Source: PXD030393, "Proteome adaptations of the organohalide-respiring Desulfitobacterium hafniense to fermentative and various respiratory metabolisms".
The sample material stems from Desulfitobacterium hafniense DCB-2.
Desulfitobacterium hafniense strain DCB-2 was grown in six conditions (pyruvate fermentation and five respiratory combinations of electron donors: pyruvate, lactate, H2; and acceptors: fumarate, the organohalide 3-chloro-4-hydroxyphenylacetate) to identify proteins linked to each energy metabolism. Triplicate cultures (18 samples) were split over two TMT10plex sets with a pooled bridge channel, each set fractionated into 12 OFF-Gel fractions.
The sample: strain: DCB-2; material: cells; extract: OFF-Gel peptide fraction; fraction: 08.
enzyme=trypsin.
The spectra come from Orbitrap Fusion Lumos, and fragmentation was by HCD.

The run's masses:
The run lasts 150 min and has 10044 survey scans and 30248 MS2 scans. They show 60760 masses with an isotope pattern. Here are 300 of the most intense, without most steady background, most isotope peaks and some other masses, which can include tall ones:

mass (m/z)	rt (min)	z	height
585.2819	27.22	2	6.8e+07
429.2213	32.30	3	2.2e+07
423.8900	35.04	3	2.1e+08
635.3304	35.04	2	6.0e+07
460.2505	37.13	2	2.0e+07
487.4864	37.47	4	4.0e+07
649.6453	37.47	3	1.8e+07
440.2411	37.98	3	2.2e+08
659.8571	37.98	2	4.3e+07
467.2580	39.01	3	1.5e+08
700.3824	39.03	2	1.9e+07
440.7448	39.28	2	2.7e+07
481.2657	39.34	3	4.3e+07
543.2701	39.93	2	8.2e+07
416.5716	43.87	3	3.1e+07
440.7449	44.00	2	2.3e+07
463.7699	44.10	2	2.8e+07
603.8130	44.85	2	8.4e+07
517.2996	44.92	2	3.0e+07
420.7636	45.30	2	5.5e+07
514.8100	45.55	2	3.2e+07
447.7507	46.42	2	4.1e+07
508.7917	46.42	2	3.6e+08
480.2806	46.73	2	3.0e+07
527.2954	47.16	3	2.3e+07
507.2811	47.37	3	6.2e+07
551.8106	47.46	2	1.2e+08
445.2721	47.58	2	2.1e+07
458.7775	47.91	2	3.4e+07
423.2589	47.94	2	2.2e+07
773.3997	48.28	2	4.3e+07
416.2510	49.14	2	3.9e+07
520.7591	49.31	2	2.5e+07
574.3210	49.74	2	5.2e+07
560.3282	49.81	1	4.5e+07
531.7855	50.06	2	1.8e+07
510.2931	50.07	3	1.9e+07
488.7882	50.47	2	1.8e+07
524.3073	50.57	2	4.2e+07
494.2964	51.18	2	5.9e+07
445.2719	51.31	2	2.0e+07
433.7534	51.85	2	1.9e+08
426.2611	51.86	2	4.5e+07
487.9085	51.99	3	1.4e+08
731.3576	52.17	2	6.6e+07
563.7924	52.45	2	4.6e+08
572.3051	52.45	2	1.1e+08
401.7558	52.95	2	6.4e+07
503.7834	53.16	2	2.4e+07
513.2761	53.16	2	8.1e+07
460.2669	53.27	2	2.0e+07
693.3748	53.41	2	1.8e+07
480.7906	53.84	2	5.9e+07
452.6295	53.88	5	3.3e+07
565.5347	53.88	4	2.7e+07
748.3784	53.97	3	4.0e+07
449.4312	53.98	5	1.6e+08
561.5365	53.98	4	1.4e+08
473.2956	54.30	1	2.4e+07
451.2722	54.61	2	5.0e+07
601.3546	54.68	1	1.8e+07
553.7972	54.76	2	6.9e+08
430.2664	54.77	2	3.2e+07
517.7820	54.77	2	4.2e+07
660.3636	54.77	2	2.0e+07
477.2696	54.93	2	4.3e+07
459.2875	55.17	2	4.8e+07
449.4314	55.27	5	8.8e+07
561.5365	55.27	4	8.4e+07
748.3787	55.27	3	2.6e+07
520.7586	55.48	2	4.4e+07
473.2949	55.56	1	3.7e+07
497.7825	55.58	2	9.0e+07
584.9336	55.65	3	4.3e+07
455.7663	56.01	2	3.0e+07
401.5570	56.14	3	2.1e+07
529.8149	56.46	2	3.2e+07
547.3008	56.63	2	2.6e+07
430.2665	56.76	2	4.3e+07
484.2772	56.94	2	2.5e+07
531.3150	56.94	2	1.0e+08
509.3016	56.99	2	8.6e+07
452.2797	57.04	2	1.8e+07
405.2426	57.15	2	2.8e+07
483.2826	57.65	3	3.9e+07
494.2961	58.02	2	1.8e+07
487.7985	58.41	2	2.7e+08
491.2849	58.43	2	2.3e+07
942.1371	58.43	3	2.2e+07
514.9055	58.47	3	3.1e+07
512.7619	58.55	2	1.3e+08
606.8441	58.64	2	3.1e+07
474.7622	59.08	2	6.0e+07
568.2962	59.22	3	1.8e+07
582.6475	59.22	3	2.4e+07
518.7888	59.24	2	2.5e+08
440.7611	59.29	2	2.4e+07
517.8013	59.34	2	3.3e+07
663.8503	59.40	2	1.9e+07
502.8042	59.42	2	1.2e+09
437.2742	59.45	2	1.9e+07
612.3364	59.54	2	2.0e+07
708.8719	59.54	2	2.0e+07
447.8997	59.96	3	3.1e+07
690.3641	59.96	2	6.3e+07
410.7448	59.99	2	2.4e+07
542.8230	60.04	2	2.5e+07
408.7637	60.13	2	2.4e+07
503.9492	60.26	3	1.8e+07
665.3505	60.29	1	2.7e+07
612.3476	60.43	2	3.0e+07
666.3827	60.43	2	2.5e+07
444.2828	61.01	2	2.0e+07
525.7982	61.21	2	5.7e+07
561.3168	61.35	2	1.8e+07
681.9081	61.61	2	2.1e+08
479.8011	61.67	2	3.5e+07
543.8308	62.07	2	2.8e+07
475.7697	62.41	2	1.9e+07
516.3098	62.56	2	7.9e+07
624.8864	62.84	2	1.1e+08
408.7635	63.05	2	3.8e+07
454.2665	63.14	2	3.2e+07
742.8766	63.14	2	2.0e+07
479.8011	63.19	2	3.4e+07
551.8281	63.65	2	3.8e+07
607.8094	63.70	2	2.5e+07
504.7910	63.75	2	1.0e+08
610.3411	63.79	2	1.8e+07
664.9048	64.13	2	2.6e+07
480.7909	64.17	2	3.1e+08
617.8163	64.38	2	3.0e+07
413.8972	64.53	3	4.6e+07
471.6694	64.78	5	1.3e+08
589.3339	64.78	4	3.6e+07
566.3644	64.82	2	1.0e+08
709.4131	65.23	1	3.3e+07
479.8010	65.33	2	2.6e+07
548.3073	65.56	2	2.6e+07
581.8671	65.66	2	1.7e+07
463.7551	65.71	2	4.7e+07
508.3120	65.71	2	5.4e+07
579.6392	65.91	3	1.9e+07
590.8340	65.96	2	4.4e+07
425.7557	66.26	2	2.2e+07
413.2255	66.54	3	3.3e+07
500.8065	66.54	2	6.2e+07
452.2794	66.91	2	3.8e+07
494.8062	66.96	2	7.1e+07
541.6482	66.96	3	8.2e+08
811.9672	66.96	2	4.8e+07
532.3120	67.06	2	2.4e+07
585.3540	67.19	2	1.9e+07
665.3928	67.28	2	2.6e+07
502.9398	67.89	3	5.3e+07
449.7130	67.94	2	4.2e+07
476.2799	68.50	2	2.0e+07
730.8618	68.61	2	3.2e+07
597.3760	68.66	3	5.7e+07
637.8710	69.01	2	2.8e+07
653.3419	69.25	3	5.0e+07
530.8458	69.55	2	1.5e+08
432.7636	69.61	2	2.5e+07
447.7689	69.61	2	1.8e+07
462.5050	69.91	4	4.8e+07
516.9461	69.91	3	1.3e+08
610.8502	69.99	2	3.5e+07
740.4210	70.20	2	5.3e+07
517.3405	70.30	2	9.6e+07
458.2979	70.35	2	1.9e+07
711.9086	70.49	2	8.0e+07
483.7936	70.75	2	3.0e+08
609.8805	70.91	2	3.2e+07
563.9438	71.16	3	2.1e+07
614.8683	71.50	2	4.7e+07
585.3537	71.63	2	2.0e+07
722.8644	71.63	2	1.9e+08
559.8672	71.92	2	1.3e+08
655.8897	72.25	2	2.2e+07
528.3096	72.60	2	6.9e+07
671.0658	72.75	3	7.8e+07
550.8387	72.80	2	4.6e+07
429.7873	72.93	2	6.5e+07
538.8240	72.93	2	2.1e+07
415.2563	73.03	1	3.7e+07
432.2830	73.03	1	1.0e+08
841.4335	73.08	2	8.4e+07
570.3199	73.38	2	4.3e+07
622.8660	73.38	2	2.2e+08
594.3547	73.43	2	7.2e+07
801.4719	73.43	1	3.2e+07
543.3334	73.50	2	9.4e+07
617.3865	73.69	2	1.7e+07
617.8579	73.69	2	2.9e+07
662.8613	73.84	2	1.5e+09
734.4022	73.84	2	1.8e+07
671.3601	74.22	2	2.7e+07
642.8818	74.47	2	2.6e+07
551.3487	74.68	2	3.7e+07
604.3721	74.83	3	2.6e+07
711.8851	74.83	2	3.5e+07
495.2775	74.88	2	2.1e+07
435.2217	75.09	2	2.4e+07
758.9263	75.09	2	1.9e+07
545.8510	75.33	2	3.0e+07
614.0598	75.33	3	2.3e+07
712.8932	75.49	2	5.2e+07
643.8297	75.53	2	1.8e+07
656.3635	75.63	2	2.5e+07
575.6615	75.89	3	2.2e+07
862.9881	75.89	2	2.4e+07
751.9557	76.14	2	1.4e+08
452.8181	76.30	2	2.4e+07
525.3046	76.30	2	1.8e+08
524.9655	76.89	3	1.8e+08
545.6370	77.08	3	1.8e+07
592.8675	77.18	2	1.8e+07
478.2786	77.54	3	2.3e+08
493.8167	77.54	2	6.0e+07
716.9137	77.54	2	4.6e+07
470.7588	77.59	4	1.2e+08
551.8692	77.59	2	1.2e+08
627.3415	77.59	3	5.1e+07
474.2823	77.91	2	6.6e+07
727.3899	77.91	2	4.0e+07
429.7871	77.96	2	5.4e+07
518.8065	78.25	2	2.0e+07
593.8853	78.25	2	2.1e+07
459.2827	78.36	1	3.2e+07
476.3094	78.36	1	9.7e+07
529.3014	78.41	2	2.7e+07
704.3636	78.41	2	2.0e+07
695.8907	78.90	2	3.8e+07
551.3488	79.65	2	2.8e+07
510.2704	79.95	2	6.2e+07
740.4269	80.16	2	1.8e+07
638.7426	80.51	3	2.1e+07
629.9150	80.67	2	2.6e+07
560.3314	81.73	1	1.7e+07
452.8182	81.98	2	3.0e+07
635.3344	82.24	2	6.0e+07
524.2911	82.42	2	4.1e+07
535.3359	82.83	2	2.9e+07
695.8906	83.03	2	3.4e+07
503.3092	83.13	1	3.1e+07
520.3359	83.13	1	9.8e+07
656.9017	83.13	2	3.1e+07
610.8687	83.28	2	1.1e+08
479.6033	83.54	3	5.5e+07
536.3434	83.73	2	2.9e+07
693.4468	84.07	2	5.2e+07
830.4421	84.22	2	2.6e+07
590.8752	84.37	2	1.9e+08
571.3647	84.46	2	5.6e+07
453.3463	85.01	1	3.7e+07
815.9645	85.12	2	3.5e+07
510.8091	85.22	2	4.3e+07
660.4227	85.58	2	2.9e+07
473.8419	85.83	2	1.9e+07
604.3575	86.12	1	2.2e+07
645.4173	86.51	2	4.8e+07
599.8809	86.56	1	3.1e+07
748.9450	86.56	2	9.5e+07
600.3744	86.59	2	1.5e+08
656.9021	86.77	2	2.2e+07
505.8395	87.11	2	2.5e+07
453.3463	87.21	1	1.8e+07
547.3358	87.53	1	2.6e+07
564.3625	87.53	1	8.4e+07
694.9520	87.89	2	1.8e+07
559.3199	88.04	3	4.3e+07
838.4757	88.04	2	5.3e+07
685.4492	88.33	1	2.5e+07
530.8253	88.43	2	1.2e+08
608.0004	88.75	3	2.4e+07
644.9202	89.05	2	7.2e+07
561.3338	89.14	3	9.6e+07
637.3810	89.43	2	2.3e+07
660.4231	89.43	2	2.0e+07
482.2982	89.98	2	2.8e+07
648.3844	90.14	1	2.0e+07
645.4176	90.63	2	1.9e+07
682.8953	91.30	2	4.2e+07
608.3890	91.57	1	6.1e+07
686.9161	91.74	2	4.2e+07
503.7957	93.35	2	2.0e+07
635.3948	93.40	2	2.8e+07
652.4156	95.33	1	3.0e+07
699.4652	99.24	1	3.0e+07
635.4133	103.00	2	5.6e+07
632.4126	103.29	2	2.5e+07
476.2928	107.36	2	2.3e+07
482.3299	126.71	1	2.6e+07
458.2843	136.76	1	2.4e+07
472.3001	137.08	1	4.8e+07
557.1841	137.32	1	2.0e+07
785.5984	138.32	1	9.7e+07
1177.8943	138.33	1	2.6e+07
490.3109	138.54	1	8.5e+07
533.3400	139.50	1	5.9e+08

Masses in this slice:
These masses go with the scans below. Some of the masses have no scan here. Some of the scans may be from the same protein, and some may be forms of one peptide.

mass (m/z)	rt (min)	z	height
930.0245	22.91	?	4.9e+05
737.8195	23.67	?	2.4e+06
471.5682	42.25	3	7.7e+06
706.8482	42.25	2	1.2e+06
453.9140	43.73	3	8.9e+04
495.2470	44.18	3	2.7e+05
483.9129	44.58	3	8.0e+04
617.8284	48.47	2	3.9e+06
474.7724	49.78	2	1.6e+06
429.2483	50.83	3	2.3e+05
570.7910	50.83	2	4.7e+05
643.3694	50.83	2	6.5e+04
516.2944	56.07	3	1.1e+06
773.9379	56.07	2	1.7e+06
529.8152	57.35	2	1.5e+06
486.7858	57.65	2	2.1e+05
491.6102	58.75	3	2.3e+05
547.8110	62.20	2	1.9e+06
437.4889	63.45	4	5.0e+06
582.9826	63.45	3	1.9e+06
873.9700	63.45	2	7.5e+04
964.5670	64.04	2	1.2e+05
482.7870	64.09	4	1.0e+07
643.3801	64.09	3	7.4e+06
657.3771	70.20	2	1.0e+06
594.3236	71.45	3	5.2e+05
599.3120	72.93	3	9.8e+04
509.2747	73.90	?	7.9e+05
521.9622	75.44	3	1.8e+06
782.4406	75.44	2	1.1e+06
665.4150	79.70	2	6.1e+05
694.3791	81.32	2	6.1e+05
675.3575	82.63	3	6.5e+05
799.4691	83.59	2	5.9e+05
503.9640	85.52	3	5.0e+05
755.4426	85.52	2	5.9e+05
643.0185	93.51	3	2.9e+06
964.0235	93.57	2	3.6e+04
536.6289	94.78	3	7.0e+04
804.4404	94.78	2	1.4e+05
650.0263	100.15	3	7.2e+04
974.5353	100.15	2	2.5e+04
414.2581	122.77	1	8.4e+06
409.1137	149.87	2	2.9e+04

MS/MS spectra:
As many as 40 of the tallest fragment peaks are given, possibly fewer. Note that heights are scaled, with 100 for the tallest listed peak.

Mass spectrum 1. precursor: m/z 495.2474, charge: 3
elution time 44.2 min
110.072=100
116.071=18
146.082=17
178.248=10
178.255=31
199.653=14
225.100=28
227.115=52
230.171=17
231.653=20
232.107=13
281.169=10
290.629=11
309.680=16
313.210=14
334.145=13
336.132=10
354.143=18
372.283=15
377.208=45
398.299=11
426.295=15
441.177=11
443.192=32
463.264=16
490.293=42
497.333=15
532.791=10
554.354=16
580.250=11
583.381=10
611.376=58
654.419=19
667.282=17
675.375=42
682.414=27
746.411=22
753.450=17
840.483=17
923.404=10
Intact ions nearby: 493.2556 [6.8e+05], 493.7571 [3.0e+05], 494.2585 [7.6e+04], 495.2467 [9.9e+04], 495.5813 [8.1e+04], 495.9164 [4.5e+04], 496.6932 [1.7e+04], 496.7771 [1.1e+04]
Plausible peptides:
* (+229.16)-M(+15.99)IAGGAASHSEHA [99%]
Ions assigned: 110.072: immonium H | 611.376: b5-CH4SO | 227.115: y2 | 377.208: b1 | 675.375: b5 | 490.293: b2 | 443.192: y4 | 225.100: int(SH) | 682.414: b6-CH4SO | 746.411: b6 | 354.143: int(HSE) | 840.483: b8-CH4SO | 667.282: y6 | 230.171: cleaved tag | 753.450: b7-CH4SO | 554.354: b4-CH4SO | 497.333: b3-CH4SO | 426.295: b2-CH4SO | 334.145: y6++ | 290.629: y5++ | 580.250: y5 | 441.177: int(SHSE) | 336.132: int(HSE-H2O) | 923.404: y10

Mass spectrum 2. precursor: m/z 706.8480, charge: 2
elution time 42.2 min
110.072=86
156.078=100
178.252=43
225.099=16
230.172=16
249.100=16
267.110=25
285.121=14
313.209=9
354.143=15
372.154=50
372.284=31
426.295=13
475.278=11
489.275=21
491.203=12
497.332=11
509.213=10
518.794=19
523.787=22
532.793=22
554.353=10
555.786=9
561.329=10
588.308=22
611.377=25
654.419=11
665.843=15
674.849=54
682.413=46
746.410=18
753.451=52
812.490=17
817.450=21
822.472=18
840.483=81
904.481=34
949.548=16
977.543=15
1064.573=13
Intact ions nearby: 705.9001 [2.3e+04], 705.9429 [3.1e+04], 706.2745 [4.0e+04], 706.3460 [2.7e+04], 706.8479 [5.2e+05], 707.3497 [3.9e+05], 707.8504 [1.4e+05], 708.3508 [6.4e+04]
Against scan 1, the neutral mass is about 71.04 Da lighter. Shared peaks include scan 1's b6. Moved by the same mass: scan 1's y2 to 156.078 (y1 here), y4 to 372.154 (y3 here), y5 to 509.213 (y4 here).
Plausible peptides:
* (+229.16)-M(+15.99)IAGGAASHSEH [99%]
Ions assigned: 156.078: y1 | 110.072: immonium H | 840.483: b8-CH4SO | 674.849: p-CH4SO++ | 753.451: b7-CH4SO | 372.154: y3 | 682.413: b6-CH4SO | 904.481: b8 | 611.377: b5-CH4SO | 267.110: y2-H2O | 817.450: b7 | 746.410: b6 | 230.172: cleaved tag | 977.543: b9-CH4SO | 354.143: y3-H2O | 285.121: y2 | 426.295: b2-CH4SO | 1064.573: b10-CH4SO | 491.203: y4-H2O | 497.332: b3-CH4SO | 554.353: b4-CH4SO | 509.213: y4 | 561.329: b3 | 555.786: b10-H2O++

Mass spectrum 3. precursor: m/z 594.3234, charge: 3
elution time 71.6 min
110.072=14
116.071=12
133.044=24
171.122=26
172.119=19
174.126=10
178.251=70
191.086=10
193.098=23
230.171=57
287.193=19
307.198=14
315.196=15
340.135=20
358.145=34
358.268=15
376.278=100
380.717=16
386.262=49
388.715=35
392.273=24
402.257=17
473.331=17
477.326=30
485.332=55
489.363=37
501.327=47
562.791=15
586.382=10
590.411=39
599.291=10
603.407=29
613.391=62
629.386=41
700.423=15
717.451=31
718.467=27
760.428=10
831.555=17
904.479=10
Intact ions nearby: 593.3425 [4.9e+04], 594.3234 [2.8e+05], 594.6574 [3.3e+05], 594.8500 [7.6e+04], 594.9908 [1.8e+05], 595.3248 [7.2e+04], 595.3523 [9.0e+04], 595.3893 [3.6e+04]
Plausible peptides:
* (+229.16)-GVVQM(+31.99)AGC(+57.02)NNLK(+229.16) [90%]
Ions assigned: 376.278: y1 | 613.391: b4 | 230.171: cleaved tag | 485.332: b3 | 386.262: b2 | 489.363: y2 | 717.451: y4 | 603.407: y3 | 133.044: immonium C(cam) | 287.193: b1 | 358.268: a2 | 700.423: y4-NH3 | 904.479: b7 | 586.382: y3-NH3

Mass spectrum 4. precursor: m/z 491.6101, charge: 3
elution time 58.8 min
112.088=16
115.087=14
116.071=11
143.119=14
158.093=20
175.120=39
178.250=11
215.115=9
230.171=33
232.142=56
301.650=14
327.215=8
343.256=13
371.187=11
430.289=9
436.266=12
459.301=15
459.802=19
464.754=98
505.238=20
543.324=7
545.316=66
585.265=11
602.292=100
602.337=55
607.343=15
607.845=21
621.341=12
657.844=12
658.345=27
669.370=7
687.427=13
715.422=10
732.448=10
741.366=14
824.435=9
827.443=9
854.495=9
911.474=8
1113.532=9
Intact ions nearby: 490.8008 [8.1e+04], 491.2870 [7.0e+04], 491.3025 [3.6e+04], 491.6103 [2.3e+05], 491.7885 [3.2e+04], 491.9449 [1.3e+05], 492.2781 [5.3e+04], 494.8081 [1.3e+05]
Plausible peptides:
* (+229.16)-LSDGIRPGSEGR [99%]
Ions assigned: 602.292: y6 | 464.754: y9++ | 545.316: b3 | 232.142: y2 | 602.337: b4 | 175.120: y1 | 230.171: cleaved tag | 505.238: y5 | 158.093: y1-NH3 | 112.088: immonium R-NH3 | 301.650: y6++ | 741.366: y7-NH3 | 343.256: b1 | 687.427: a5 | 436.266: b6++ | 621.341: b10++ | 585.265: y6-NH3 | 371.187: y7-NH3++ | 715.422: b5 | 854.495: b6-NH3 | 430.289: b2 | 1113.532: y11-NH3 | 215.115: y2-NH3 | 327.215: int(GIR) | 911.474: y9-NH3

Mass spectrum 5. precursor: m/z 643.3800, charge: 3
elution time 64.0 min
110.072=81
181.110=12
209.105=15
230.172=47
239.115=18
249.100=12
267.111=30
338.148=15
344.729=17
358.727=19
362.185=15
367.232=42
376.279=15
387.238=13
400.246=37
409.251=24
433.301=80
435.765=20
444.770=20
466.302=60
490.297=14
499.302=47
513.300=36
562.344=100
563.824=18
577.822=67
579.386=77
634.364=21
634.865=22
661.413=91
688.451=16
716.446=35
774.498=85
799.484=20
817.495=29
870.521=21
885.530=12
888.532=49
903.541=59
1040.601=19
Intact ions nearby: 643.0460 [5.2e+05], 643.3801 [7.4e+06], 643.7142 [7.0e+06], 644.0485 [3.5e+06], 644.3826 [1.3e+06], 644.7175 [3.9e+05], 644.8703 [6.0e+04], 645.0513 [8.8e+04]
Plausible peptides:
* (+229.16)-HVLHTAHELVEGK(+229.16) [99%]
Ions assigned: 562.344: y3 | 661.413: y4 | 774.498: y5 | 110.072: immonium H | 433.301: y2 | 579.386: b3 | 577.822: b8++ | 466.302: b2 | 903.541: y6 | 888.532: b6 | 230.172: cleaved tag | 367.232: b1 | 400.246: b5-H2O++ | 513.300: b7++ | 716.446: b4 | 267.111: int(HE) | 817.495: b5 | 409.251: b5++ | 634.865: b9++ iso1 | 634.364: b9++ | 870.521: b6-H2O | 435.765: b6-H2O++ | 444.770: b6++ | 799.484: b5-H2O | 1040.601: y7 | 358.727: b4++ | 239.115: int(HT) | 688.451: a4 | 338.148: int(AHE) | 209.105: int(AH) | 376.279: y1 | 181.110: int(AH-CO) | 249.100: int(HE-H2O) | 885.530: y6-H2O

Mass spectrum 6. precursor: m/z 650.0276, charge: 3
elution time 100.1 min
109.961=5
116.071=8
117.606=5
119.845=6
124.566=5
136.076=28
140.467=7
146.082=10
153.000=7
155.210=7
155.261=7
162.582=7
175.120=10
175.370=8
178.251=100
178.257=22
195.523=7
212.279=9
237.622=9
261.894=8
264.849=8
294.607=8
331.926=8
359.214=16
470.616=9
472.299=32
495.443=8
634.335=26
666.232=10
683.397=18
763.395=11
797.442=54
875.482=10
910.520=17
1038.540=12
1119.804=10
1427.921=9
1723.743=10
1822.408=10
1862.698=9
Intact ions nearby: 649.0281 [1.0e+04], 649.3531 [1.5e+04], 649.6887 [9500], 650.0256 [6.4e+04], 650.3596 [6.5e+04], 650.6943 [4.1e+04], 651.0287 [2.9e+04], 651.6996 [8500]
Plausible peptides:
* (+229.16)-ELPGGNIYIQPFTNR [95%]
Ions assigned: 797.442: b6 | 472.299: b2 | 136.076: immonium Y | 634.335: y5 | 683.397: b5 | 910.520: b7 | 359.214: b1 | 1038.540: y8 | 875.482: y7 | 175.120: y1

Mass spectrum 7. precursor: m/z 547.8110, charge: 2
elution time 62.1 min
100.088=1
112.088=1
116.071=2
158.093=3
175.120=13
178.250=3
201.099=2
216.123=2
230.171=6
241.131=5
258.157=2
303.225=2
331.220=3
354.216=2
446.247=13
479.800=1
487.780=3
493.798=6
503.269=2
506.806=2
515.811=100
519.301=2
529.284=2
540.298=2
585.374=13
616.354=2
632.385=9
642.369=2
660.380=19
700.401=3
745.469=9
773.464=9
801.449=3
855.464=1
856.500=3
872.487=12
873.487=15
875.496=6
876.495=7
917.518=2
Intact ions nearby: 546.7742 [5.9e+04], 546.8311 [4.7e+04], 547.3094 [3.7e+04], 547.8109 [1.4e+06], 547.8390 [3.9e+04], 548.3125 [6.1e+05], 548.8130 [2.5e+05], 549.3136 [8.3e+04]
Plausible peptides:
* (+229.16)-TDTIIM(+15.99)R [85%]
* other [15%]
Ions assigned: 515.811: p-CH4SO++ | 660.380: b4 | 175.120: y1 | 585.374: y5-CH4SO | 446.247: b2 | 745.469: a5 | 632.385: a4 | 773.464: b5 | 230.171: cleaved tag | 158.093: y1-NH3 | 856.500: b6-CH4SO | 700.401: y6-CH4SO | 331.220: b1 | 642.369: b4-H2O | 258.157: y2-CH4SO | 529.284: b3-H2O | 519.301: a3 | 303.225: a1 | 112.088: immonium R-NH3

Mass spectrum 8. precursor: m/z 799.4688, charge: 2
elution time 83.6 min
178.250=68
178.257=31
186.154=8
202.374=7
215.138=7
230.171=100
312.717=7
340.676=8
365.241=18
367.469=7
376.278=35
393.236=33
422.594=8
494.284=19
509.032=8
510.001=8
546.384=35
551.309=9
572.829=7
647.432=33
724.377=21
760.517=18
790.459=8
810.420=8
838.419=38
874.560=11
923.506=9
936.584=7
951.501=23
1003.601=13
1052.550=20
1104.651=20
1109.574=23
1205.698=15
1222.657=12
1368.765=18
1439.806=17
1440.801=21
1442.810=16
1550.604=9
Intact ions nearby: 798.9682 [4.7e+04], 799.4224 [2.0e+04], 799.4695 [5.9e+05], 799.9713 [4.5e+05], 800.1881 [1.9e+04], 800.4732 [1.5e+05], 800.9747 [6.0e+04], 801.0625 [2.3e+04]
Plausible peptides:
* (+229.16)-YTTENLTGLK(+229.16) [99%]
Ions assigned: 230.171: cleaved tag | 838.419: b5 | 546.384: y3 | 376.278: y1 | 647.432: y4 | 393.236: b1 | 1109.574: b8 | 951.501: b6 | 724.377: b4 | 1052.550: b7 | 1104.651: y8 | 494.284: b2 | 365.241: a1 | 760.517: y5 | 1205.698: y9 | 1003.601: y7 | 1222.657: b9 | 874.560: y6 | 923.506: a6 | 810.420: a5 | 790.459: p-H2O++

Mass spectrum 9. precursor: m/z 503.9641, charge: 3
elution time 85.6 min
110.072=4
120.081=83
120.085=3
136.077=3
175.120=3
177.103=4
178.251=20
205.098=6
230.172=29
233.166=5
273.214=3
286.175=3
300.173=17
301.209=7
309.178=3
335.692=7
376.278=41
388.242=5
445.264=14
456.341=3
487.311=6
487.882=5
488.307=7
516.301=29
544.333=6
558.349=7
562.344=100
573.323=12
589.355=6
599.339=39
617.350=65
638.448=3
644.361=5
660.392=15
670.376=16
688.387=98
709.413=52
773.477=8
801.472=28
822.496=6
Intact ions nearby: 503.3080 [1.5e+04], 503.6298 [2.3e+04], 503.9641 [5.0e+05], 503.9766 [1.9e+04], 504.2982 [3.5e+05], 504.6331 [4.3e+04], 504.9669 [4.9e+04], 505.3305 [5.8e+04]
Plausible peptides:
* (+229.16)-ASGATALFGEK(+229.16) [99%]
Ions assigned: 562.344: y3 | 688.387: b6 | 120.081: immonium F | 617.350: b5 | 709.413: y4 | 376.278: y1 | 599.339: b5-H2O | 516.301: b4 | 230.172: cleaved tag | 801.472: b7 | 670.376: b6-H2O | 660.392: a6 | 445.264: b3 | 773.477: a7 | 301.209: b1 | 488.307: a4 | 487.311: y2-H2O | 205.098: int(FG) | 544.333: y3-H2O | 589.355: a5 | 822.496: y5 | 388.242: b2 | 177.103: int(FG-CO) | 273.214: a1

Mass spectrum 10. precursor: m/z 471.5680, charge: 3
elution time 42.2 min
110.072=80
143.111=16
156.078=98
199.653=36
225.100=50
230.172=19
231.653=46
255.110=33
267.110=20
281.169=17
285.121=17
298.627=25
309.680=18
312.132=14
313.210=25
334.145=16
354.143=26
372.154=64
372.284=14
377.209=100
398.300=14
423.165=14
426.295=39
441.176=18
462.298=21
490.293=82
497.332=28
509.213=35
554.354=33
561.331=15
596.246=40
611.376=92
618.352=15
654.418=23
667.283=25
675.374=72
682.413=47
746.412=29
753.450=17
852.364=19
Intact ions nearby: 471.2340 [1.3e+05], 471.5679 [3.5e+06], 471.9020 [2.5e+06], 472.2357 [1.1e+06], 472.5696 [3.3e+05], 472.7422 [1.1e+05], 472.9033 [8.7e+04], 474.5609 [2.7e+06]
The same neutral mass as scan 2, at another charge and at about the same time. Recurring here: that scan's b3, b6, y1, y2, y3 and y4.
Plausible peptides:
* (+229.16)-M(+15.99)IAGGAASHSEH [99%]
Ions assigned: 377.209: b1 | 156.078: y1 | 611.376: b5-CH4SO | 490.293: b2 | 110.072: immonium H | 675.374: b5 | 372.154: y3 | 225.100: int(SH) | 682.413: b6-CH4SO | 596.246: y5 | 426.295: b2-CH4SO | 509.213: y4 | 554.354: b4-CH4SO | 255.110: y4++ | 746.412: b6 | 497.332: b3-CH4SO | 354.143: y3-H2O | 667.283: y6 | 298.627: y5++ | 462.298: a2 | 267.110: y2-H2O | 230.172: cleaved tag | 852.364: y9 | 441.176: int(SHSE) | 285.121: y2 | 753.450: b7-CH4SO | 334.145: y6++ | 561.331: b3 | 618.352: b4 | 312.132: int(SHS)

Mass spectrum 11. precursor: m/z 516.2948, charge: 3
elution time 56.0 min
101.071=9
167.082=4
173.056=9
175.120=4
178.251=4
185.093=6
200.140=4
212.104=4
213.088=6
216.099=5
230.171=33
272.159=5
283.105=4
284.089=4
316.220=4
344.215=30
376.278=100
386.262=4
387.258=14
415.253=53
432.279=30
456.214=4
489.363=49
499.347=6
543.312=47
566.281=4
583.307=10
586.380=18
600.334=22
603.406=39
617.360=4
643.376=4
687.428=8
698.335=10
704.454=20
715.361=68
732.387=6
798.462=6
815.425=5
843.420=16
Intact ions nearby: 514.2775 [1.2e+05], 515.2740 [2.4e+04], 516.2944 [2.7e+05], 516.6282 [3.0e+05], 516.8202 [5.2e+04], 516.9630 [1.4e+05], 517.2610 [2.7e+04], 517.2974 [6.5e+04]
Plausible peptides:
* (+229.16)-NAQGDQTNLK(+229.16) [99%]
Ions assigned: 376.278: y1 | 715.361: b5 | 415.253: b2 | 489.363: y2 | 543.312: b3 | 603.406: y3 | 230.171: cleaved tag | 344.215: b1 | 600.334: b4 | 704.454: y4 | 586.380: y3-NH3 | 843.420: b6 | 387.258: a2 | 698.335: b5-NH3 | 583.307: b4-NH3 | 101.071: immonium Q | 173.056: int(GD) | 687.428: y4-NH3 | 815.425: a6 | 216.099: int(TN) | 316.220: a1

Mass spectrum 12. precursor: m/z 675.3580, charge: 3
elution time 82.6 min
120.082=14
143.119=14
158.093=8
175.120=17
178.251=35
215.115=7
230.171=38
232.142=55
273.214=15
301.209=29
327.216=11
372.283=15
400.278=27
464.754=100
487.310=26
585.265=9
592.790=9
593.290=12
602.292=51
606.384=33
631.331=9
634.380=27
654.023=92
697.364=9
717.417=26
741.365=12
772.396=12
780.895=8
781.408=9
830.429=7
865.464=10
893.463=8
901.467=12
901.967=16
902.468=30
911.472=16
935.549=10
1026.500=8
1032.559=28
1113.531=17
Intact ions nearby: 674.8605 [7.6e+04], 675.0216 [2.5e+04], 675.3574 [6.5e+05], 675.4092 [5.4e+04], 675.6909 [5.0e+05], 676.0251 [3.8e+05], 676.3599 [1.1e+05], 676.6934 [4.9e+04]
Compared with scan 4, the neutral mass is about 551.24 Da heavier. Shared peaks include that scan's y1, y2, y6 and y9++.
Plausible peptides:
* (+229.16)-AVSFM(+15.99)LSDGIRPGSEGR [99%]
Ions assigned: 464.754: y9++ | 654.023: p-CH4SO+++ | 232.142: y2 | 602.292: y6 | 230.171: cleaved tag | 606.384: a4 | 301.209: b1 | 1032.559: b8-CH4SO | 634.380: b4 | 400.278: b2 | 717.417: b5-CH4SO | 487.310: b3 | 175.120: y1 | 1113.531: y11-NH3 | 911.472: y9-NH3 | 273.214: a1 | 372.283: a2 | 120.082: immonium F | 741.365: y7-NH3 | 327.216: int(GIR) | 585.265: y6-NH3 | 1026.500: y10-NH3 | 158.093: y1-NH3 | 215.115: y2-NH3

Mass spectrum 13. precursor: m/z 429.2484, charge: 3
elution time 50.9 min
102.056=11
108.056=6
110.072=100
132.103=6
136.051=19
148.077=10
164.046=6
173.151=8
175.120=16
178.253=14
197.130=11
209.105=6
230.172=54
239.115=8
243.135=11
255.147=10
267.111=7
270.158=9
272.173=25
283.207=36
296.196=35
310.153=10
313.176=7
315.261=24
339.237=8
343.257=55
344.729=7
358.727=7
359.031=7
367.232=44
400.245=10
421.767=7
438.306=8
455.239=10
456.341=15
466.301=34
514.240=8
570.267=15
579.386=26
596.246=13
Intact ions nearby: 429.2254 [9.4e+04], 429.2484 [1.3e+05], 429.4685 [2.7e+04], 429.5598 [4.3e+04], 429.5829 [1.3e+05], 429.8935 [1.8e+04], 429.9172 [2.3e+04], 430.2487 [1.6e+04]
Compared with scan 5, this peptide measures about 642.39 Da lighter. Shared peaks include that scan's b1, b2, b3 and b4++. Shifted by that mass: scan 5's y5 to 132.103 (y1 here).
Plausible peptides:
* (+229.16)-HVLHTAHEL [98%]
Ions assigned: 110.072: immonium H | 230.172: cleaved tag | 367.232: b1 | 466.301: b2 | 579.386: b3 | 243.135: y2-H2O | 102.056: immonium E | 400.245: b5-H2O++ | 310.153: int(HTA) | 339.237: a1 | 438.306: a2 | 358.727: b4++ | 132.103: y1

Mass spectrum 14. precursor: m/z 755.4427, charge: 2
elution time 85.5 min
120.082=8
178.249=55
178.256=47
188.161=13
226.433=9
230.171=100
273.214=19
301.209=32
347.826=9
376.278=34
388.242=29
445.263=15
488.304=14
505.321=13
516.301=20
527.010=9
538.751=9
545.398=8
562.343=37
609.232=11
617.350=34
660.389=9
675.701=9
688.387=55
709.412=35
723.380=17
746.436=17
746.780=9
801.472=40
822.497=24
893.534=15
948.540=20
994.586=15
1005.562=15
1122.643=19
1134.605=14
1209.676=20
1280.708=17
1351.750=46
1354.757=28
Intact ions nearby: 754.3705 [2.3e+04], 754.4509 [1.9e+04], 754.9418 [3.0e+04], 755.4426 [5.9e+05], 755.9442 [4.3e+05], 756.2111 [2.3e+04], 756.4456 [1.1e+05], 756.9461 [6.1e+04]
Same neutral mass as scan 9, at another charge and at about the same time. The peaks in common include scan 9's b4, b5, b6, b7, y1, y3, y4 and y5.
Plausible peptides:
* (+229.16)-ASGATALFGEK(+229.16) [99%]
Ions assigned: 230.171: cleaved tag | 688.387: b6 | 801.472: b7 | 562.343: y3 | 709.412: y4 | 376.278: y1 | 617.350: b5 | 301.209: b1 | 388.242: b2 | 822.497: y5 | 516.301: b4 | 1209.676: y10 | 948.540: b8 | 1122.643: y9 | 273.214: a1 | 746.436: p-H2O++ | 445.263: b3 | 1005.562: b9 | 994.586: y7 | 893.534: y6 | 488.304: a4 | 1134.605: b10 | 505.321: y2 | 660.389: a6 | 120.082: immonium F

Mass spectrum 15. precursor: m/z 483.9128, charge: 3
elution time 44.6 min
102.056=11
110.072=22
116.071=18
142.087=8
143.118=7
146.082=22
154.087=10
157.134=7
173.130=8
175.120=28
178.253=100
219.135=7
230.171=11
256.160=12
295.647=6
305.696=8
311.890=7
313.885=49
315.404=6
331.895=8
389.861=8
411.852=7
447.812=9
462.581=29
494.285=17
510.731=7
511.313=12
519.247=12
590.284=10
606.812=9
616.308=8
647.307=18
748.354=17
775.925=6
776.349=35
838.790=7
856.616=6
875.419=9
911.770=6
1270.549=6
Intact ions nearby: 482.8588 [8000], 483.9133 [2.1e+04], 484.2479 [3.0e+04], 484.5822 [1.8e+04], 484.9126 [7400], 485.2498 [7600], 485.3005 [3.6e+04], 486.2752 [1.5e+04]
Plausible peptides:
* (+229.16)-EC(+57.02)AGEVPM(+15.99)RR [90%]
Ions assigned: 776.349: b5 | 462.581: p-CH4SO+++ | 175.120: y1 | 647.307: b4 | 748.354: a5 | 511.313: y4-CH4SO | 519.247: b2 | 230.171: cleaved tag | 102.056: immonium E | 590.284: b3 | 875.419: b6

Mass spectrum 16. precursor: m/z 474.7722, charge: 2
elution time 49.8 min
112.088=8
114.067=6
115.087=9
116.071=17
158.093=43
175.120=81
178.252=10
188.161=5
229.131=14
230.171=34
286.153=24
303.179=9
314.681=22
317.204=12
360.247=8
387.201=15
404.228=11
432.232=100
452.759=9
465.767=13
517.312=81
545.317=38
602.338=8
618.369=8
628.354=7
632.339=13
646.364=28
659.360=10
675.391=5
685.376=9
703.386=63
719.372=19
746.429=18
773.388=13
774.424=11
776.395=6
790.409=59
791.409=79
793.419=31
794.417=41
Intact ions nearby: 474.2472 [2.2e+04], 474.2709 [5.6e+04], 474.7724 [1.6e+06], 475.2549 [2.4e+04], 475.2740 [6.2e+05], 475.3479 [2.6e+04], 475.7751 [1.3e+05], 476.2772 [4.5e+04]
Plausible peptides:
* (+229.16)-SDLTGAR [99%]
Ions assigned: 432.232: b2 | 517.312: y5 | 175.120: y1 | 703.386: b5 | 158.093: y1-NH3 | 545.317: b3 | 230.171: cleaved tag | 646.364: b4 | 286.153: y3-NH3 | 746.429: a6 | 387.201: y4-NH3 | 229.131: y2-NH3 | 632.339: y6 | 465.767: p-H2O++ | 317.204: b1 | 404.228: y4 | 774.424: b6 | 685.376: b5-H2O | 303.179: y3 | 618.369: a4 | 112.088: immonium R-NH3 | 628.354: b4-H2O | 675.391: a5

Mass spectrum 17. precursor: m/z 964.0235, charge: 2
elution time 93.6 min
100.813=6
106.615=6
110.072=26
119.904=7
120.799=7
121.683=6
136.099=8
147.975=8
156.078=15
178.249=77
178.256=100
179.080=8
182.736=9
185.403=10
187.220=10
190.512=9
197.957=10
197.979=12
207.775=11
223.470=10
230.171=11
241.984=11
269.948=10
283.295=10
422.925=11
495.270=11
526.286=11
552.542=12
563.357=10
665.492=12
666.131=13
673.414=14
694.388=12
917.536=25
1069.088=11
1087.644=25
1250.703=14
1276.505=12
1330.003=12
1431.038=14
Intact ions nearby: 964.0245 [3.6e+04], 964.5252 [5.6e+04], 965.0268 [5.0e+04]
Plausible peptides:
* (+229.16)-ALGTTPFLGYHELAAH [85%]
* other [15%]
Ions assigned: 110.072: immonium H | 1087.644: b9 | 917.536: b7 | 156.078: y1 | 673.414: b5 | 1250.703: b10 | 694.388: b11++ | 230.171: cleaved tag

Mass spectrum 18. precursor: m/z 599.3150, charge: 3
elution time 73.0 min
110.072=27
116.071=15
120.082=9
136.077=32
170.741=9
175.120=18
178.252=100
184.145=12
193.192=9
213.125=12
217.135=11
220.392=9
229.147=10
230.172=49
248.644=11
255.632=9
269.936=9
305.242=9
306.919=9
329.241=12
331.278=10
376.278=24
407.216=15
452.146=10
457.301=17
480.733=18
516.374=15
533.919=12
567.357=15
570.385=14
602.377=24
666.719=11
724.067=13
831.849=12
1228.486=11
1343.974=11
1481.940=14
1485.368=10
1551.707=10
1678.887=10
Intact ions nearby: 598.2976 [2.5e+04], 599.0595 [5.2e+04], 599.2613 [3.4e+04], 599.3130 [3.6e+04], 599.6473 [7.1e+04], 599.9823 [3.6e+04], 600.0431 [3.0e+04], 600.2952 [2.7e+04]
Plausible peptides: no confident match

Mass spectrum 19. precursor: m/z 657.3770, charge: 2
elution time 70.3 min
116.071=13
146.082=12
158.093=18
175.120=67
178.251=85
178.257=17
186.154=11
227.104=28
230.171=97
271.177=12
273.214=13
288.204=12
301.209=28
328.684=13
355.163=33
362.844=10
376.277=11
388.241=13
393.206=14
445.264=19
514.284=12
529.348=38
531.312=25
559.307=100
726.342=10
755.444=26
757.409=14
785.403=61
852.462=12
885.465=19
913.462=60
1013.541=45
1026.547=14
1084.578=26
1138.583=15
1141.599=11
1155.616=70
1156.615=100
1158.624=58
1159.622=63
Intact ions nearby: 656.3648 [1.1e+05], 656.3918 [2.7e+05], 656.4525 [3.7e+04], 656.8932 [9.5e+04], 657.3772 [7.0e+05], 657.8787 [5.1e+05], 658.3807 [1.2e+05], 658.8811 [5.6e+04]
Plausible peptides:
* (+229.16)-ASGNPEQILR [99%]
Ions assigned: 559.307: b4 | 230.171: cleaved tag | 175.120: y1 | 785.403: b6 | 913.462: b7 | 1013.541: y9 | 529.348: y4 | 355.163: int(PEQ) | 301.209: b1 | 227.104: int(PE) | 755.444: y6 | 531.312: a4 | 445.264: b3 | 885.465: a7 | 158.093: y1-NH3 | 757.409: a6 | 1026.547: b8 | 388.241: b2 | 273.214: a1 | 288.204: y2 | 271.177: y2-NH3 | 852.462: y7-NH3

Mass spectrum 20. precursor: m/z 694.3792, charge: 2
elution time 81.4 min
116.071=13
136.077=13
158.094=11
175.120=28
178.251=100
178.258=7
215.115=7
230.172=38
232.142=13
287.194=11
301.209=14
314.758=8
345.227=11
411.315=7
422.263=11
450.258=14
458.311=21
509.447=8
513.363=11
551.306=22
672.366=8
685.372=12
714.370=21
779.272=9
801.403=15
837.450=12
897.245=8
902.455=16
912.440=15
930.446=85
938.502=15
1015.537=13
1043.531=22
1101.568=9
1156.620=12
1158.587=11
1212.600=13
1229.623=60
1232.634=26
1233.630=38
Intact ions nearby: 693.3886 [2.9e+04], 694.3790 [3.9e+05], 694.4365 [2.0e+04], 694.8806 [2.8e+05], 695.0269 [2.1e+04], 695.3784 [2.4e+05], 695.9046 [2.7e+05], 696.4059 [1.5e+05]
Plausible peptides:
* (+229.16)-GYTYSEIIGR [99%]
Ions assigned: 930.446: b6 | 230.172: cleaved tag | 175.120: y1 | 1043.531: b7 | 551.306: b3 | 458.311: y4 | 714.370: b4 | 902.455: a6 | 801.403: b5 | 912.440: b6-H2O | 938.502: y8 | 450.258: b2 | 1015.537: a7 | 136.077: immonium Y | 232.142: y2 | 837.450: y7 | 685.372: p-H2O++ | 1156.620: b8 | 158.094: y1-NH3 | 287.194: b1 | 345.227: y3 | 422.263: a2 | 1101.568: y9 | 215.115: y2-NH3

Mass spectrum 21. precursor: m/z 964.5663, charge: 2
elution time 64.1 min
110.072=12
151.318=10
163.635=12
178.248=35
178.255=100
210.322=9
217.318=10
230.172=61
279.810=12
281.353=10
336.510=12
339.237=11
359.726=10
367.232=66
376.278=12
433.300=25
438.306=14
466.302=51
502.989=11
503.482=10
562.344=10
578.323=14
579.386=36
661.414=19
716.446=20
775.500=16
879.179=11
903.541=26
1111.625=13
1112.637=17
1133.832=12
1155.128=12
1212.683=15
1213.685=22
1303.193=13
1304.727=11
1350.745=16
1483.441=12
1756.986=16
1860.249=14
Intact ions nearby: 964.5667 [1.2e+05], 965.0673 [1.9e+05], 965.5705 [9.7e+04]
Same neutral mass as scan 5, at another charge and at about the same time. The peaks in common include that scan's b2, b3, b4, y1, y2, y3, y4 and y6.
Plausible peptides:
* (+229.16)-HVLHTAHELVEGK(+229.16) [99%]
Ions assigned: 367.232: b1 | 230.172: cleaved tag | 466.302: b2 | 579.386: b3 | 903.541: y6 | 433.300: y2 | 716.446: b4 | 661.414: y4 | 1212.683: y9 | 438.306: a2 | 376.278: y1 | 110.072: immonium H | 339.237: a1 | 562.344: y3

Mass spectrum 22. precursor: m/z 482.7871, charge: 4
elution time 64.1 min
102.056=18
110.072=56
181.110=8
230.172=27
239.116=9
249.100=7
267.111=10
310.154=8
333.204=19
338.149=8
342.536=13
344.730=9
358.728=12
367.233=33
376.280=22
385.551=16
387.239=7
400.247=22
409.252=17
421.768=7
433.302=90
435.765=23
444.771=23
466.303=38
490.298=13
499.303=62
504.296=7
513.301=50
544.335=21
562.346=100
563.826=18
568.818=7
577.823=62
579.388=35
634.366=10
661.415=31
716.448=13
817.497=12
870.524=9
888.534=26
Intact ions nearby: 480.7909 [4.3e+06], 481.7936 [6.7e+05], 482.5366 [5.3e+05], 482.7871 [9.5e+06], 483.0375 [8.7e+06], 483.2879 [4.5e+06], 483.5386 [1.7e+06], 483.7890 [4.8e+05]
The same neutral mass as scan 5, at another charge and at about the same time. Shared peaks include scan 5's b6++, b7++, b8++, b9++, y1, y2, y3 and y4.
Plausible peptides:
* (+229.16)-HVLHTAHELVEGK(+229.16) [99%]
Ions assigned: 562.346: y3 | 433.302: y2 | 577.823: b8++ | 110.072: immonium H | 513.301: b7++ | 466.303: b2 | 579.388: b3 | 367.233: b1 | 661.415: y4 | 230.172: cleaved tag | 888.534: b6 | 444.771: b6++ | 435.765: b6-H2O++ | 376.280: y1 | 400.247: b5-H2O++ | 544.335: y3-H2O | 102.056: immonium E | 409.252: b5++ | 385.551: b8+++ | 716.448: b4 | 342.536: b7+++ | 358.728: b4++ | 817.497: b5 | 267.111: int(HE) | 634.366: b9++ | 870.524: b6-H2O | 239.116: int(HT) | 310.154: int(HTA) | 338.149: int(AHE) | 568.818: b8-H2O++ | 249.100: int(HE-H2O) | 504.296: b7-H2O++

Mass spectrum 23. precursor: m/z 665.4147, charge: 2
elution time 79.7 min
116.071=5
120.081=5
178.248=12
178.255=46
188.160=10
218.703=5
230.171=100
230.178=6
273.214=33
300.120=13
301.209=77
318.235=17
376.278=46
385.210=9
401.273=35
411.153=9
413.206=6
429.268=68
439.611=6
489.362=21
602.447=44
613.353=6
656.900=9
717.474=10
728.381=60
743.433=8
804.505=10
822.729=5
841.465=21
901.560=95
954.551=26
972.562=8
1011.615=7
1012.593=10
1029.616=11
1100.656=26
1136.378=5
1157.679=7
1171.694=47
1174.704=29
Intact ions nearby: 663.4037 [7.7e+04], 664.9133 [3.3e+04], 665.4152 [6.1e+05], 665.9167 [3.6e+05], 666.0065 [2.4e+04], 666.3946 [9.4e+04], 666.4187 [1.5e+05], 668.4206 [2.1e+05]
Plausible peptides:
* (+229.16)-AQPSDLLK(+229.16) [99%]
Ions assigned: 230.171: cleaved tag | 901.560: y6 | 301.209: b1 | 429.268: b2 | 728.381: b5 | 376.278: y1 | 602.447: y3 | 401.273: a2 | 273.214: a1 | 954.551: b7 | 841.465: b6 | 489.362: y2 | 300.120: int(PSD) | 1029.616: y7 | 804.505: y5 | 717.474: y4 | 1012.593: y7-NH3 | 656.900: p-NH3++ | 1011.615: y7-H2O | 613.353: b4 | 413.206: int(PSDL)

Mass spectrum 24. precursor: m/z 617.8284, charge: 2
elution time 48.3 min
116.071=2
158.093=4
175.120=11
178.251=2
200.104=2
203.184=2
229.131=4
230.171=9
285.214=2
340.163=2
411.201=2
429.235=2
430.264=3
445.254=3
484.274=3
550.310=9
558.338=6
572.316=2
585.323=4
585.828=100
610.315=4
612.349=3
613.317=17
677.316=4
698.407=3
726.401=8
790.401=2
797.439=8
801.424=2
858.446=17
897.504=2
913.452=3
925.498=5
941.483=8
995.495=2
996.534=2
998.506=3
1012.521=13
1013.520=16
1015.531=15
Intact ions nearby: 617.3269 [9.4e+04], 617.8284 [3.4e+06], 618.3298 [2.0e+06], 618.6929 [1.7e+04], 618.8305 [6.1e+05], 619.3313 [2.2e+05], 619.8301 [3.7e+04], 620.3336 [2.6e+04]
Plausible peptides:
* (+229.16)-M(+15.99)GNEIAQAR [99%]
Ions assigned: 585.828: p-CH4SO++ | 613.317: b4-CH4SO | 858.446: y8 | 175.120: y1 | 230.171: cleaved tag | 797.439: b6-CH4SO | 726.401: b5-CH4SO | 558.338: y5 | 925.498: b7-CH4SO | 158.093: y1-NH3 | 677.316: b4 | 229.131: y2-NH3 | 484.274: b3-CH4SO | 445.254: y4 | 801.424: y7 | 790.401: b5 | 996.534: b8-CH4SO

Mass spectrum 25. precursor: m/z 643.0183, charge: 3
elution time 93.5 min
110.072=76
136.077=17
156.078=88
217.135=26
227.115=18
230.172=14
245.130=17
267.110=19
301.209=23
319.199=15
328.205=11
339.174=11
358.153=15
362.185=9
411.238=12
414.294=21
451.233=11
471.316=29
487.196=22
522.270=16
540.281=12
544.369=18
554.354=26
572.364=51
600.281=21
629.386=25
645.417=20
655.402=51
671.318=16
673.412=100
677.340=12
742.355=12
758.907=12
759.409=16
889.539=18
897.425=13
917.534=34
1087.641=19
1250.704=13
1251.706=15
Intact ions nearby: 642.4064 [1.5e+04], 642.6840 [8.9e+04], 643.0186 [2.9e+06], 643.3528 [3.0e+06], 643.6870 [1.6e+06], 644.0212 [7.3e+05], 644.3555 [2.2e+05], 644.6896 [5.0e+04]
Same neutral mass as scan 17, at another charge and at about the same time. The peaks in common include scan 17's b5, b7, b9, b10 and y1.
Plausible peptides:
* (+229.16)-ALGTTPFLGYHELAAH [99%]
Ions assigned: 673.412: b5 | 156.078: y1 | 110.072: immonium H | 572.364: b4 | 655.402: b5-H2O | 917.534: b7 | 471.316: b3 | 217.135: int(PF-CO) | 554.354: b4-H2O | 301.209: b1 | 487.196: int(GYHE) | 414.294: b2 | 645.417: a5 | 1087.641: b9 | 267.110: int(HE) | 544.369: a4 | 227.115: y2 | 889.539: a7 | 136.077: immonium Y | 245.130: int(PF) | 759.409: b12++ iso1 | 522.270: y5-H2O | 358.153: int(GYH) | 1251.706: b10 iso1 | 230.172: cleaved tag | 897.425: y8 | 1250.704: b10 | 411.238: y4 | 758.907: b12++ | 677.340: y6 | 540.281: y5 | 339.174: y6++ | 451.233: int(HELA)

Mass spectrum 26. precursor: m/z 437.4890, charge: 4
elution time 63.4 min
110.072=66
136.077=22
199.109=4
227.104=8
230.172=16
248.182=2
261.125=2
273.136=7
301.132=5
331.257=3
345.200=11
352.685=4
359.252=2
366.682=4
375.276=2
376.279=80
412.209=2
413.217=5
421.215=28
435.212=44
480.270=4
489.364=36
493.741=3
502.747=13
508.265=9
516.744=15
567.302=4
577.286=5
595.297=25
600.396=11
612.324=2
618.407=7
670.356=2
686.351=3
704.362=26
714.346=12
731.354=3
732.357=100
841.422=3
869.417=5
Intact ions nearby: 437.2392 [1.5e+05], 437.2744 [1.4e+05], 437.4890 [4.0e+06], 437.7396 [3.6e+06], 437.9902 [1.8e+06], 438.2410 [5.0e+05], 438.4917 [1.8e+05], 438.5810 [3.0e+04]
Plausible peptides:
* (+229.16)-DYSHHYPELK(+229.16) [99%]
Ions assigned: 732.357: b4 | 376.279: y1 | 110.072: immonium H | 435.212: b5++ | 489.364: y2 | 704.362: a4 | 595.297: b3 | 136.077: immonium Y | 230.172: cleaved tag | 516.744: b6++ | 714.346: b4-H2O | 600.396: y3-H2O | 345.200: b1 | 508.265: b2 | 227.104: int(PE) | 273.136: int(HY-CO) | 618.407: y3 | 869.417: b5 | 301.132: int(HY) | 577.286: b3-H2O | 199.109: int(PE-CO) | 366.682: b4++ | 567.302: a3 | 480.270: a2 | 841.422: a5 | 261.125: int(YP) | 359.252: y1-NH3

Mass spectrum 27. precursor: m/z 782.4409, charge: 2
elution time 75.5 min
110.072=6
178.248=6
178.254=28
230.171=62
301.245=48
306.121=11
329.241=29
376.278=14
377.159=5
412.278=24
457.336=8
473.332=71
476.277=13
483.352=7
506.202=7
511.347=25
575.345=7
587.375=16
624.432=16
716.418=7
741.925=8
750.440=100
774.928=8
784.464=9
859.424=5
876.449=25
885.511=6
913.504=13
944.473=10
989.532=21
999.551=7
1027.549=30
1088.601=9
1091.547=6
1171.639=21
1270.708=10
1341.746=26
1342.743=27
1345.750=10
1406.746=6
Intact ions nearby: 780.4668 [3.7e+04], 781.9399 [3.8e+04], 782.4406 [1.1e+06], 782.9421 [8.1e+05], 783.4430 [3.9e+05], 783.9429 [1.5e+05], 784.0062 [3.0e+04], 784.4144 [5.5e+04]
Plausible peptides:
* (+229.16)-VM(+15.99)VIC(+57.02)ENPK(+229.16) [99%]
Ions assigned: 750.440: p-CH4SO++ | 473.332: y2 | 230.171: cleaved tag | 301.245: a1 | 1027.549: b7-CH4SO | 329.241: b1 | 876.449: y5 | 511.347: b3-CH4SO | 412.278: b2-CH4SO | 989.532: y6 | 1171.639: y8-CH4SO | 624.432: b4-CH4SO | 587.375: y3 | 376.278: y1 | 913.504: b6-CH4SO | 476.277: b2 | 1088.601: y7 | 784.464: b5-CH4SO | 575.345: b3 | 716.418: y4 | 1091.547: b7 | 859.424: y5-NH3

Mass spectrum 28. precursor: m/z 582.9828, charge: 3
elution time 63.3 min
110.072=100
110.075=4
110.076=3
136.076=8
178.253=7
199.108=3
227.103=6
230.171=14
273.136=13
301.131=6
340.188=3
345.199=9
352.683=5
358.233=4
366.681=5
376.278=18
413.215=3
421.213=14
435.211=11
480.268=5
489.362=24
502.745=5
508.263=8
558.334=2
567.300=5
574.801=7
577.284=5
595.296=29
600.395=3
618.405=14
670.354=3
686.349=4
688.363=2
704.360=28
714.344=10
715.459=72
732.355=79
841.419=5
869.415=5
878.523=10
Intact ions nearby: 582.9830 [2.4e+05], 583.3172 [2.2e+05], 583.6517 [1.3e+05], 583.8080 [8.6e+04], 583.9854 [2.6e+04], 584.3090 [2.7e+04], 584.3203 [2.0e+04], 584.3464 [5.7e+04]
The same neutral mass as scan 26, in a different charge state and at about the same time. The peaks in common include that scan's b3, b4, b4++, b5, b5++, y1, y2 and y3.
Plausible peptides:
* (+229.16)-DYSHHYPELK(+229.16) [99%]
Ions assigned: 110.072: immonium H | 732.355: b4 | 715.459: y4 | 595.296: b3 | 704.360: a4 | 489.362: y2 | 376.278: y1 | 230.171: cleaved tag | 618.405: y3 | 273.136: int(HY-CO) | 435.211: b5++ | 714.344: b4-H2O | 878.523: y5 | 345.199: b1 | 508.263: b2 | 136.076: immonium Y | 227.103: int(PE) | 301.131: int(HY) | 366.681: b4++ | 567.300: a3 | 841.419: a5 | 577.284: b3-H2O | 869.415: b5 | 480.268: a2 | 358.233: y4++ | 199.108: int(PE-CO) | 600.395: y3-H2O | 340.188: int(PEL)

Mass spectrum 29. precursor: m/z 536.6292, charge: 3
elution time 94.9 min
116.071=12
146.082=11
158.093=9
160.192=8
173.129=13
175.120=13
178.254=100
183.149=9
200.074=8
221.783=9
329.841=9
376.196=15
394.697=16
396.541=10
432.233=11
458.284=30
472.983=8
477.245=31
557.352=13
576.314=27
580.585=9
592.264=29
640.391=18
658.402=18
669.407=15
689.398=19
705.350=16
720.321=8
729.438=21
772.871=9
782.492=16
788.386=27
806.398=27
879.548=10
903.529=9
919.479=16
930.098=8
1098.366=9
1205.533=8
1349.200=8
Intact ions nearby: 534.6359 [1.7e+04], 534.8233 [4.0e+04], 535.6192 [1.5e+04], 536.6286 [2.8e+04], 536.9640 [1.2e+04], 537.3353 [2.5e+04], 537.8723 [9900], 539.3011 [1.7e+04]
Plausible peptides:
* (+229.16)-SDC(+57.02)LTLLVTGGSR [99%]
Ions assigned: 477.245: y5 | 592.264: b3 | 788.386: b5-H2O | 806.398: b5 | 576.314: y6 | 689.398: y7 | 919.479: b6 | 705.350: b4 | 376.196: y4 | 175.120: y1 | 432.233: b2 | 903.529: y9 | 158.093: y1-NH3

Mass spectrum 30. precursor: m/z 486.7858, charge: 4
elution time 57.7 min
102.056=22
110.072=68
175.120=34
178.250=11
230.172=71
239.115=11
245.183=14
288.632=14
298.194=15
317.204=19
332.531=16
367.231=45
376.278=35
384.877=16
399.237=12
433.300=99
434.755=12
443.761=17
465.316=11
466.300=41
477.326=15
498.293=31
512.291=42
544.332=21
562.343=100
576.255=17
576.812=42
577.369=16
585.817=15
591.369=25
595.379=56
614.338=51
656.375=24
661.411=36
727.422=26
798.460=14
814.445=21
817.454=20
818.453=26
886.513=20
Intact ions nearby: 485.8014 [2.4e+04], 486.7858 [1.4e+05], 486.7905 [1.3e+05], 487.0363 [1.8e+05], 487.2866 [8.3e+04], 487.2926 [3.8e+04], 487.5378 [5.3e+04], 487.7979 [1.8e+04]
Plausible peptides: none found

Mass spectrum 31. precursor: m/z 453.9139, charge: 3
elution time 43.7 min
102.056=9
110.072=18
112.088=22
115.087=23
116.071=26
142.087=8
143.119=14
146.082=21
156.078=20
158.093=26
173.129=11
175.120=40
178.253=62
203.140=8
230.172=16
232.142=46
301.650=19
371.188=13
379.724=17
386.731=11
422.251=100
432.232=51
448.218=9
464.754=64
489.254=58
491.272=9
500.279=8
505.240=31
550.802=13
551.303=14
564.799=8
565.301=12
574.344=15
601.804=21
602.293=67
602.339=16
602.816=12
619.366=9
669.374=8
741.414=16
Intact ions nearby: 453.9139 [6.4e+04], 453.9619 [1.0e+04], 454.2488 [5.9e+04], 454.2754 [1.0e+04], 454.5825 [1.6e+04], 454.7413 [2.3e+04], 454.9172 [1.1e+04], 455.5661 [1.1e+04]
Against scan 4, the neutral mass is about 113.09 Da lighter. Shared peaks include scan 4's y1, y2, y5, y6, y6++ and y9++. Shifted by that mass, divided by the ion's charge: scan 4's b3 to 432.232 (b2 here), b4 to 489.254 (b3 here), b5 to 602.339 (b4 here), b6++ to 379.724 (b5++ here), b10++ to 564.799 (b9++ here).
Plausible peptides:
* (+229.16)-SDGIRPGSEGR [99%]
Ions assigned: 602.293: y6 | 464.754: y9++ | 489.254: b3 | 432.232: b2 | 232.142: y2 | 175.120: y1 | 505.240: y5 | 158.093: y1-NH3 | 112.088: immonium R-NH3 | 301.650: y6++ | 379.724: b5++ | 602.339: b4 | 741.414: b5-NH3 | 230.172: cleaved tag | 574.344: a4 | 371.188: y7-NH3++ | 448.218: y4 | 491.272: b8-H2O++ | 102.056: immonium E | 564.799: b9++ | 500.279: b8++

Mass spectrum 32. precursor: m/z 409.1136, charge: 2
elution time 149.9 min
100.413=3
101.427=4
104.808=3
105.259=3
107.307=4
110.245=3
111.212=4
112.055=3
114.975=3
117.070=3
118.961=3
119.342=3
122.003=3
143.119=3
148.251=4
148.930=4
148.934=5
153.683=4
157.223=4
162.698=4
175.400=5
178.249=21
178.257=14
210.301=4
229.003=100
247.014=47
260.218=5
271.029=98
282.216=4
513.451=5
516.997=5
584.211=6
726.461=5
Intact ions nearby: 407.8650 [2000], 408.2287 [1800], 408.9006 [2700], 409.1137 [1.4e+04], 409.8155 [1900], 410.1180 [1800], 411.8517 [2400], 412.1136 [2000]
Plausible peptides: not identified

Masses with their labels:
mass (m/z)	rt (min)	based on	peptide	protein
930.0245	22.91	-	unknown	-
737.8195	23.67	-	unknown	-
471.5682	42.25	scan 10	(+229.16)-M(+15.99)IAGGAASHSEH	Carbon monoxide dehydrogenase (B8FXA3)
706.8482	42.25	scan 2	(+229.16)-M(+15.99)IAGGAASHSEH	Carbon monoxide dehydrogenase (B8FXA3)
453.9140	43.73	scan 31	(+229.16)-SDGIRPGSEGR	alaS
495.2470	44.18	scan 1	(+229.16)-M(+15.99)IAGGAASHSEHA	Carbon monoxide dehydrogenase (B8FXA3)
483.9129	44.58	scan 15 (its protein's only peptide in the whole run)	(+229.16)-EC(+57.02)AGEVPM(+15.99)RR	Nickel import system ATP-binding protein NikD (B8G213) (rests on one peptide)
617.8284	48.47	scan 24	(+229.16)-M(+15.99)GNEIAQAR	nuoD
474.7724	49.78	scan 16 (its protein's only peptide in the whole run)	(+229.16)-SDLTGAR	RNA methyltransferase, TrmH family, group 3 (B8G1U5) (rests on one peptide)
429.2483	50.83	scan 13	(+229.16)-HVLHTAHEL	Carbon monoxide dehydrogenase (B8FXA3)
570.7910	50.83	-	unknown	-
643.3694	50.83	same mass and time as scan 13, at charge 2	(+229.16)-HVLHTAHEL	Carbon monoxide dehydrogenase (B8FXA3)
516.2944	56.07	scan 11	(+229.16)-NAQGDQTNLK(+229.16)	ABC transporter substrate-binding protein (B8FWQ6)
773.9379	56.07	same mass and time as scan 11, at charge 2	(+229.16)-NAQGDQTNLK(+229.16)	ABC transporter substrate-binding protein (B8FWQ6)
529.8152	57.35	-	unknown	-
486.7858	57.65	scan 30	unknown	-
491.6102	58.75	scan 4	(+229.16)-LSDGIRPGSEGR	alaS
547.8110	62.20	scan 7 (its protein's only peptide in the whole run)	(+229.16)-TDTIIM(+15.99)R	Binding-protein-dependent transport systems inner membrane component (B8G1Z9) (rests on one peptide)
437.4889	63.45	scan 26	(+229.16)-DYSHHYPELK(+229.16)	alaS
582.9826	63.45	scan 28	(+229.16)-DYSHHYPELK(+229.16)	alaS
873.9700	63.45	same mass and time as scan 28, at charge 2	(+229.16)-DYSHHYPELK(+229.16)	alaS
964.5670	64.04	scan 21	(+229.16)-HVLHTAHELVEGK(+229.16)	Carbon monoxide dehydrogenase (B8FXA3)
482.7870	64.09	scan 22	(+229.16)-HVLHTAHELVEGK(+229.16)	Carbon monoxide dehydrogenase (B8FXA3)
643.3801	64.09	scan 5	(+229.16)-HVLHTAHELVEGK(+229.16)	Carbon monoxide dehydrogenase (B8FXA3)
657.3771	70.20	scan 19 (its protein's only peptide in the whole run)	(+229.16)-ASGNPEQILR	GTP cyclohydrolase 1 type 2 homolog (B8FTX9) (rests on one peptide)
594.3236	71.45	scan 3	(+229.16)-GVVQM(+31.99)AGC(+57.02)NNLK(+229.16)	Carbon monoxide dehydrogenase (B8FXA3)
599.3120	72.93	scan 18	unknown	-
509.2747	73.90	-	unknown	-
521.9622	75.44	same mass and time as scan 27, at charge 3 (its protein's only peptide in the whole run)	(+229.16)-VM(+15.99)VIC(+57.02)ENPK(+229.16)	rpmJ (rests on one peptide)
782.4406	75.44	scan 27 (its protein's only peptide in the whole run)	(+229.16)-VM(+15.99)VIC(+57.02)ENPK(+229.16)	rpmJ (rests on one peptide)
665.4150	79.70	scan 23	(+229.16)-AQPSDLLK(+229.16)	alaS
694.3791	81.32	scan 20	(+229.16)-GYTYSEIIGR	Putative Se/S carrier protein-like domain-containing protein (B8FSD6)
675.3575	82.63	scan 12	(+229.16)-AVSFM(+15.99)LSDGIRPGSEGR	alaS
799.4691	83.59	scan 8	(+229.16)-YTTENLTGLK(+229.16)	Asp23/Gls24 family envelope stress response protein (B8FS66)
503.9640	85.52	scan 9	(+229.16)-ASGATALFGEK(+229.16)	alaS
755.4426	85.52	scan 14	(+229.16)-ASGATALFGEK(+229.16)	alaS
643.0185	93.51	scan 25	(+229.16)-ALGTTPFLGYHELAAH	alaS
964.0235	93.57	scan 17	(+229.16)-ALGTTPFLGYHELAAH	alaS
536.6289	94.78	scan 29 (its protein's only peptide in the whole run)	(+229.16)-SDC(+57.02)LTLLVTGGSR	murG (rests on one peptide)
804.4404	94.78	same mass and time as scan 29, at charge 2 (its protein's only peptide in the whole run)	(+229.16)-SDC(+57.02)LTLLVTGGSR	murG (rests on one peptide)
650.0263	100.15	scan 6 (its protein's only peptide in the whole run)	(+229.16)-ELPGGNIYIQPFTNR	DUF3786 domain-containing protein (B8FRH7) (rests on one peptide)
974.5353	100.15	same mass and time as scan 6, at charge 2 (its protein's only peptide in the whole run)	(+229.16)-ELPGGNIYIQPFTNR	DUF3786 domain-containing protein (B8FRH7) (rests on one peptide)
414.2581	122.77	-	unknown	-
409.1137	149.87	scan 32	unknown	-

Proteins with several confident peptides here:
- Scans 1, 2, 3, 5, 10, 13, 21 and 22: 5 peptides of Carbon monoxide dehydrogenase (Dhaf_2798, B8FXA3). These scans cover residues 105-117, 119-131 and 460-471 of its 672 residues.
- Scans 4, 9, 12, 14, 17, 23, 25, 26, 28 and 31: 7 peptides of Alanine--tRNA ligase (alaS, Q24UT2). These scans cover residues 279-295, 330-339, 450-465, 637-647 and 722-729 of its 875 residues.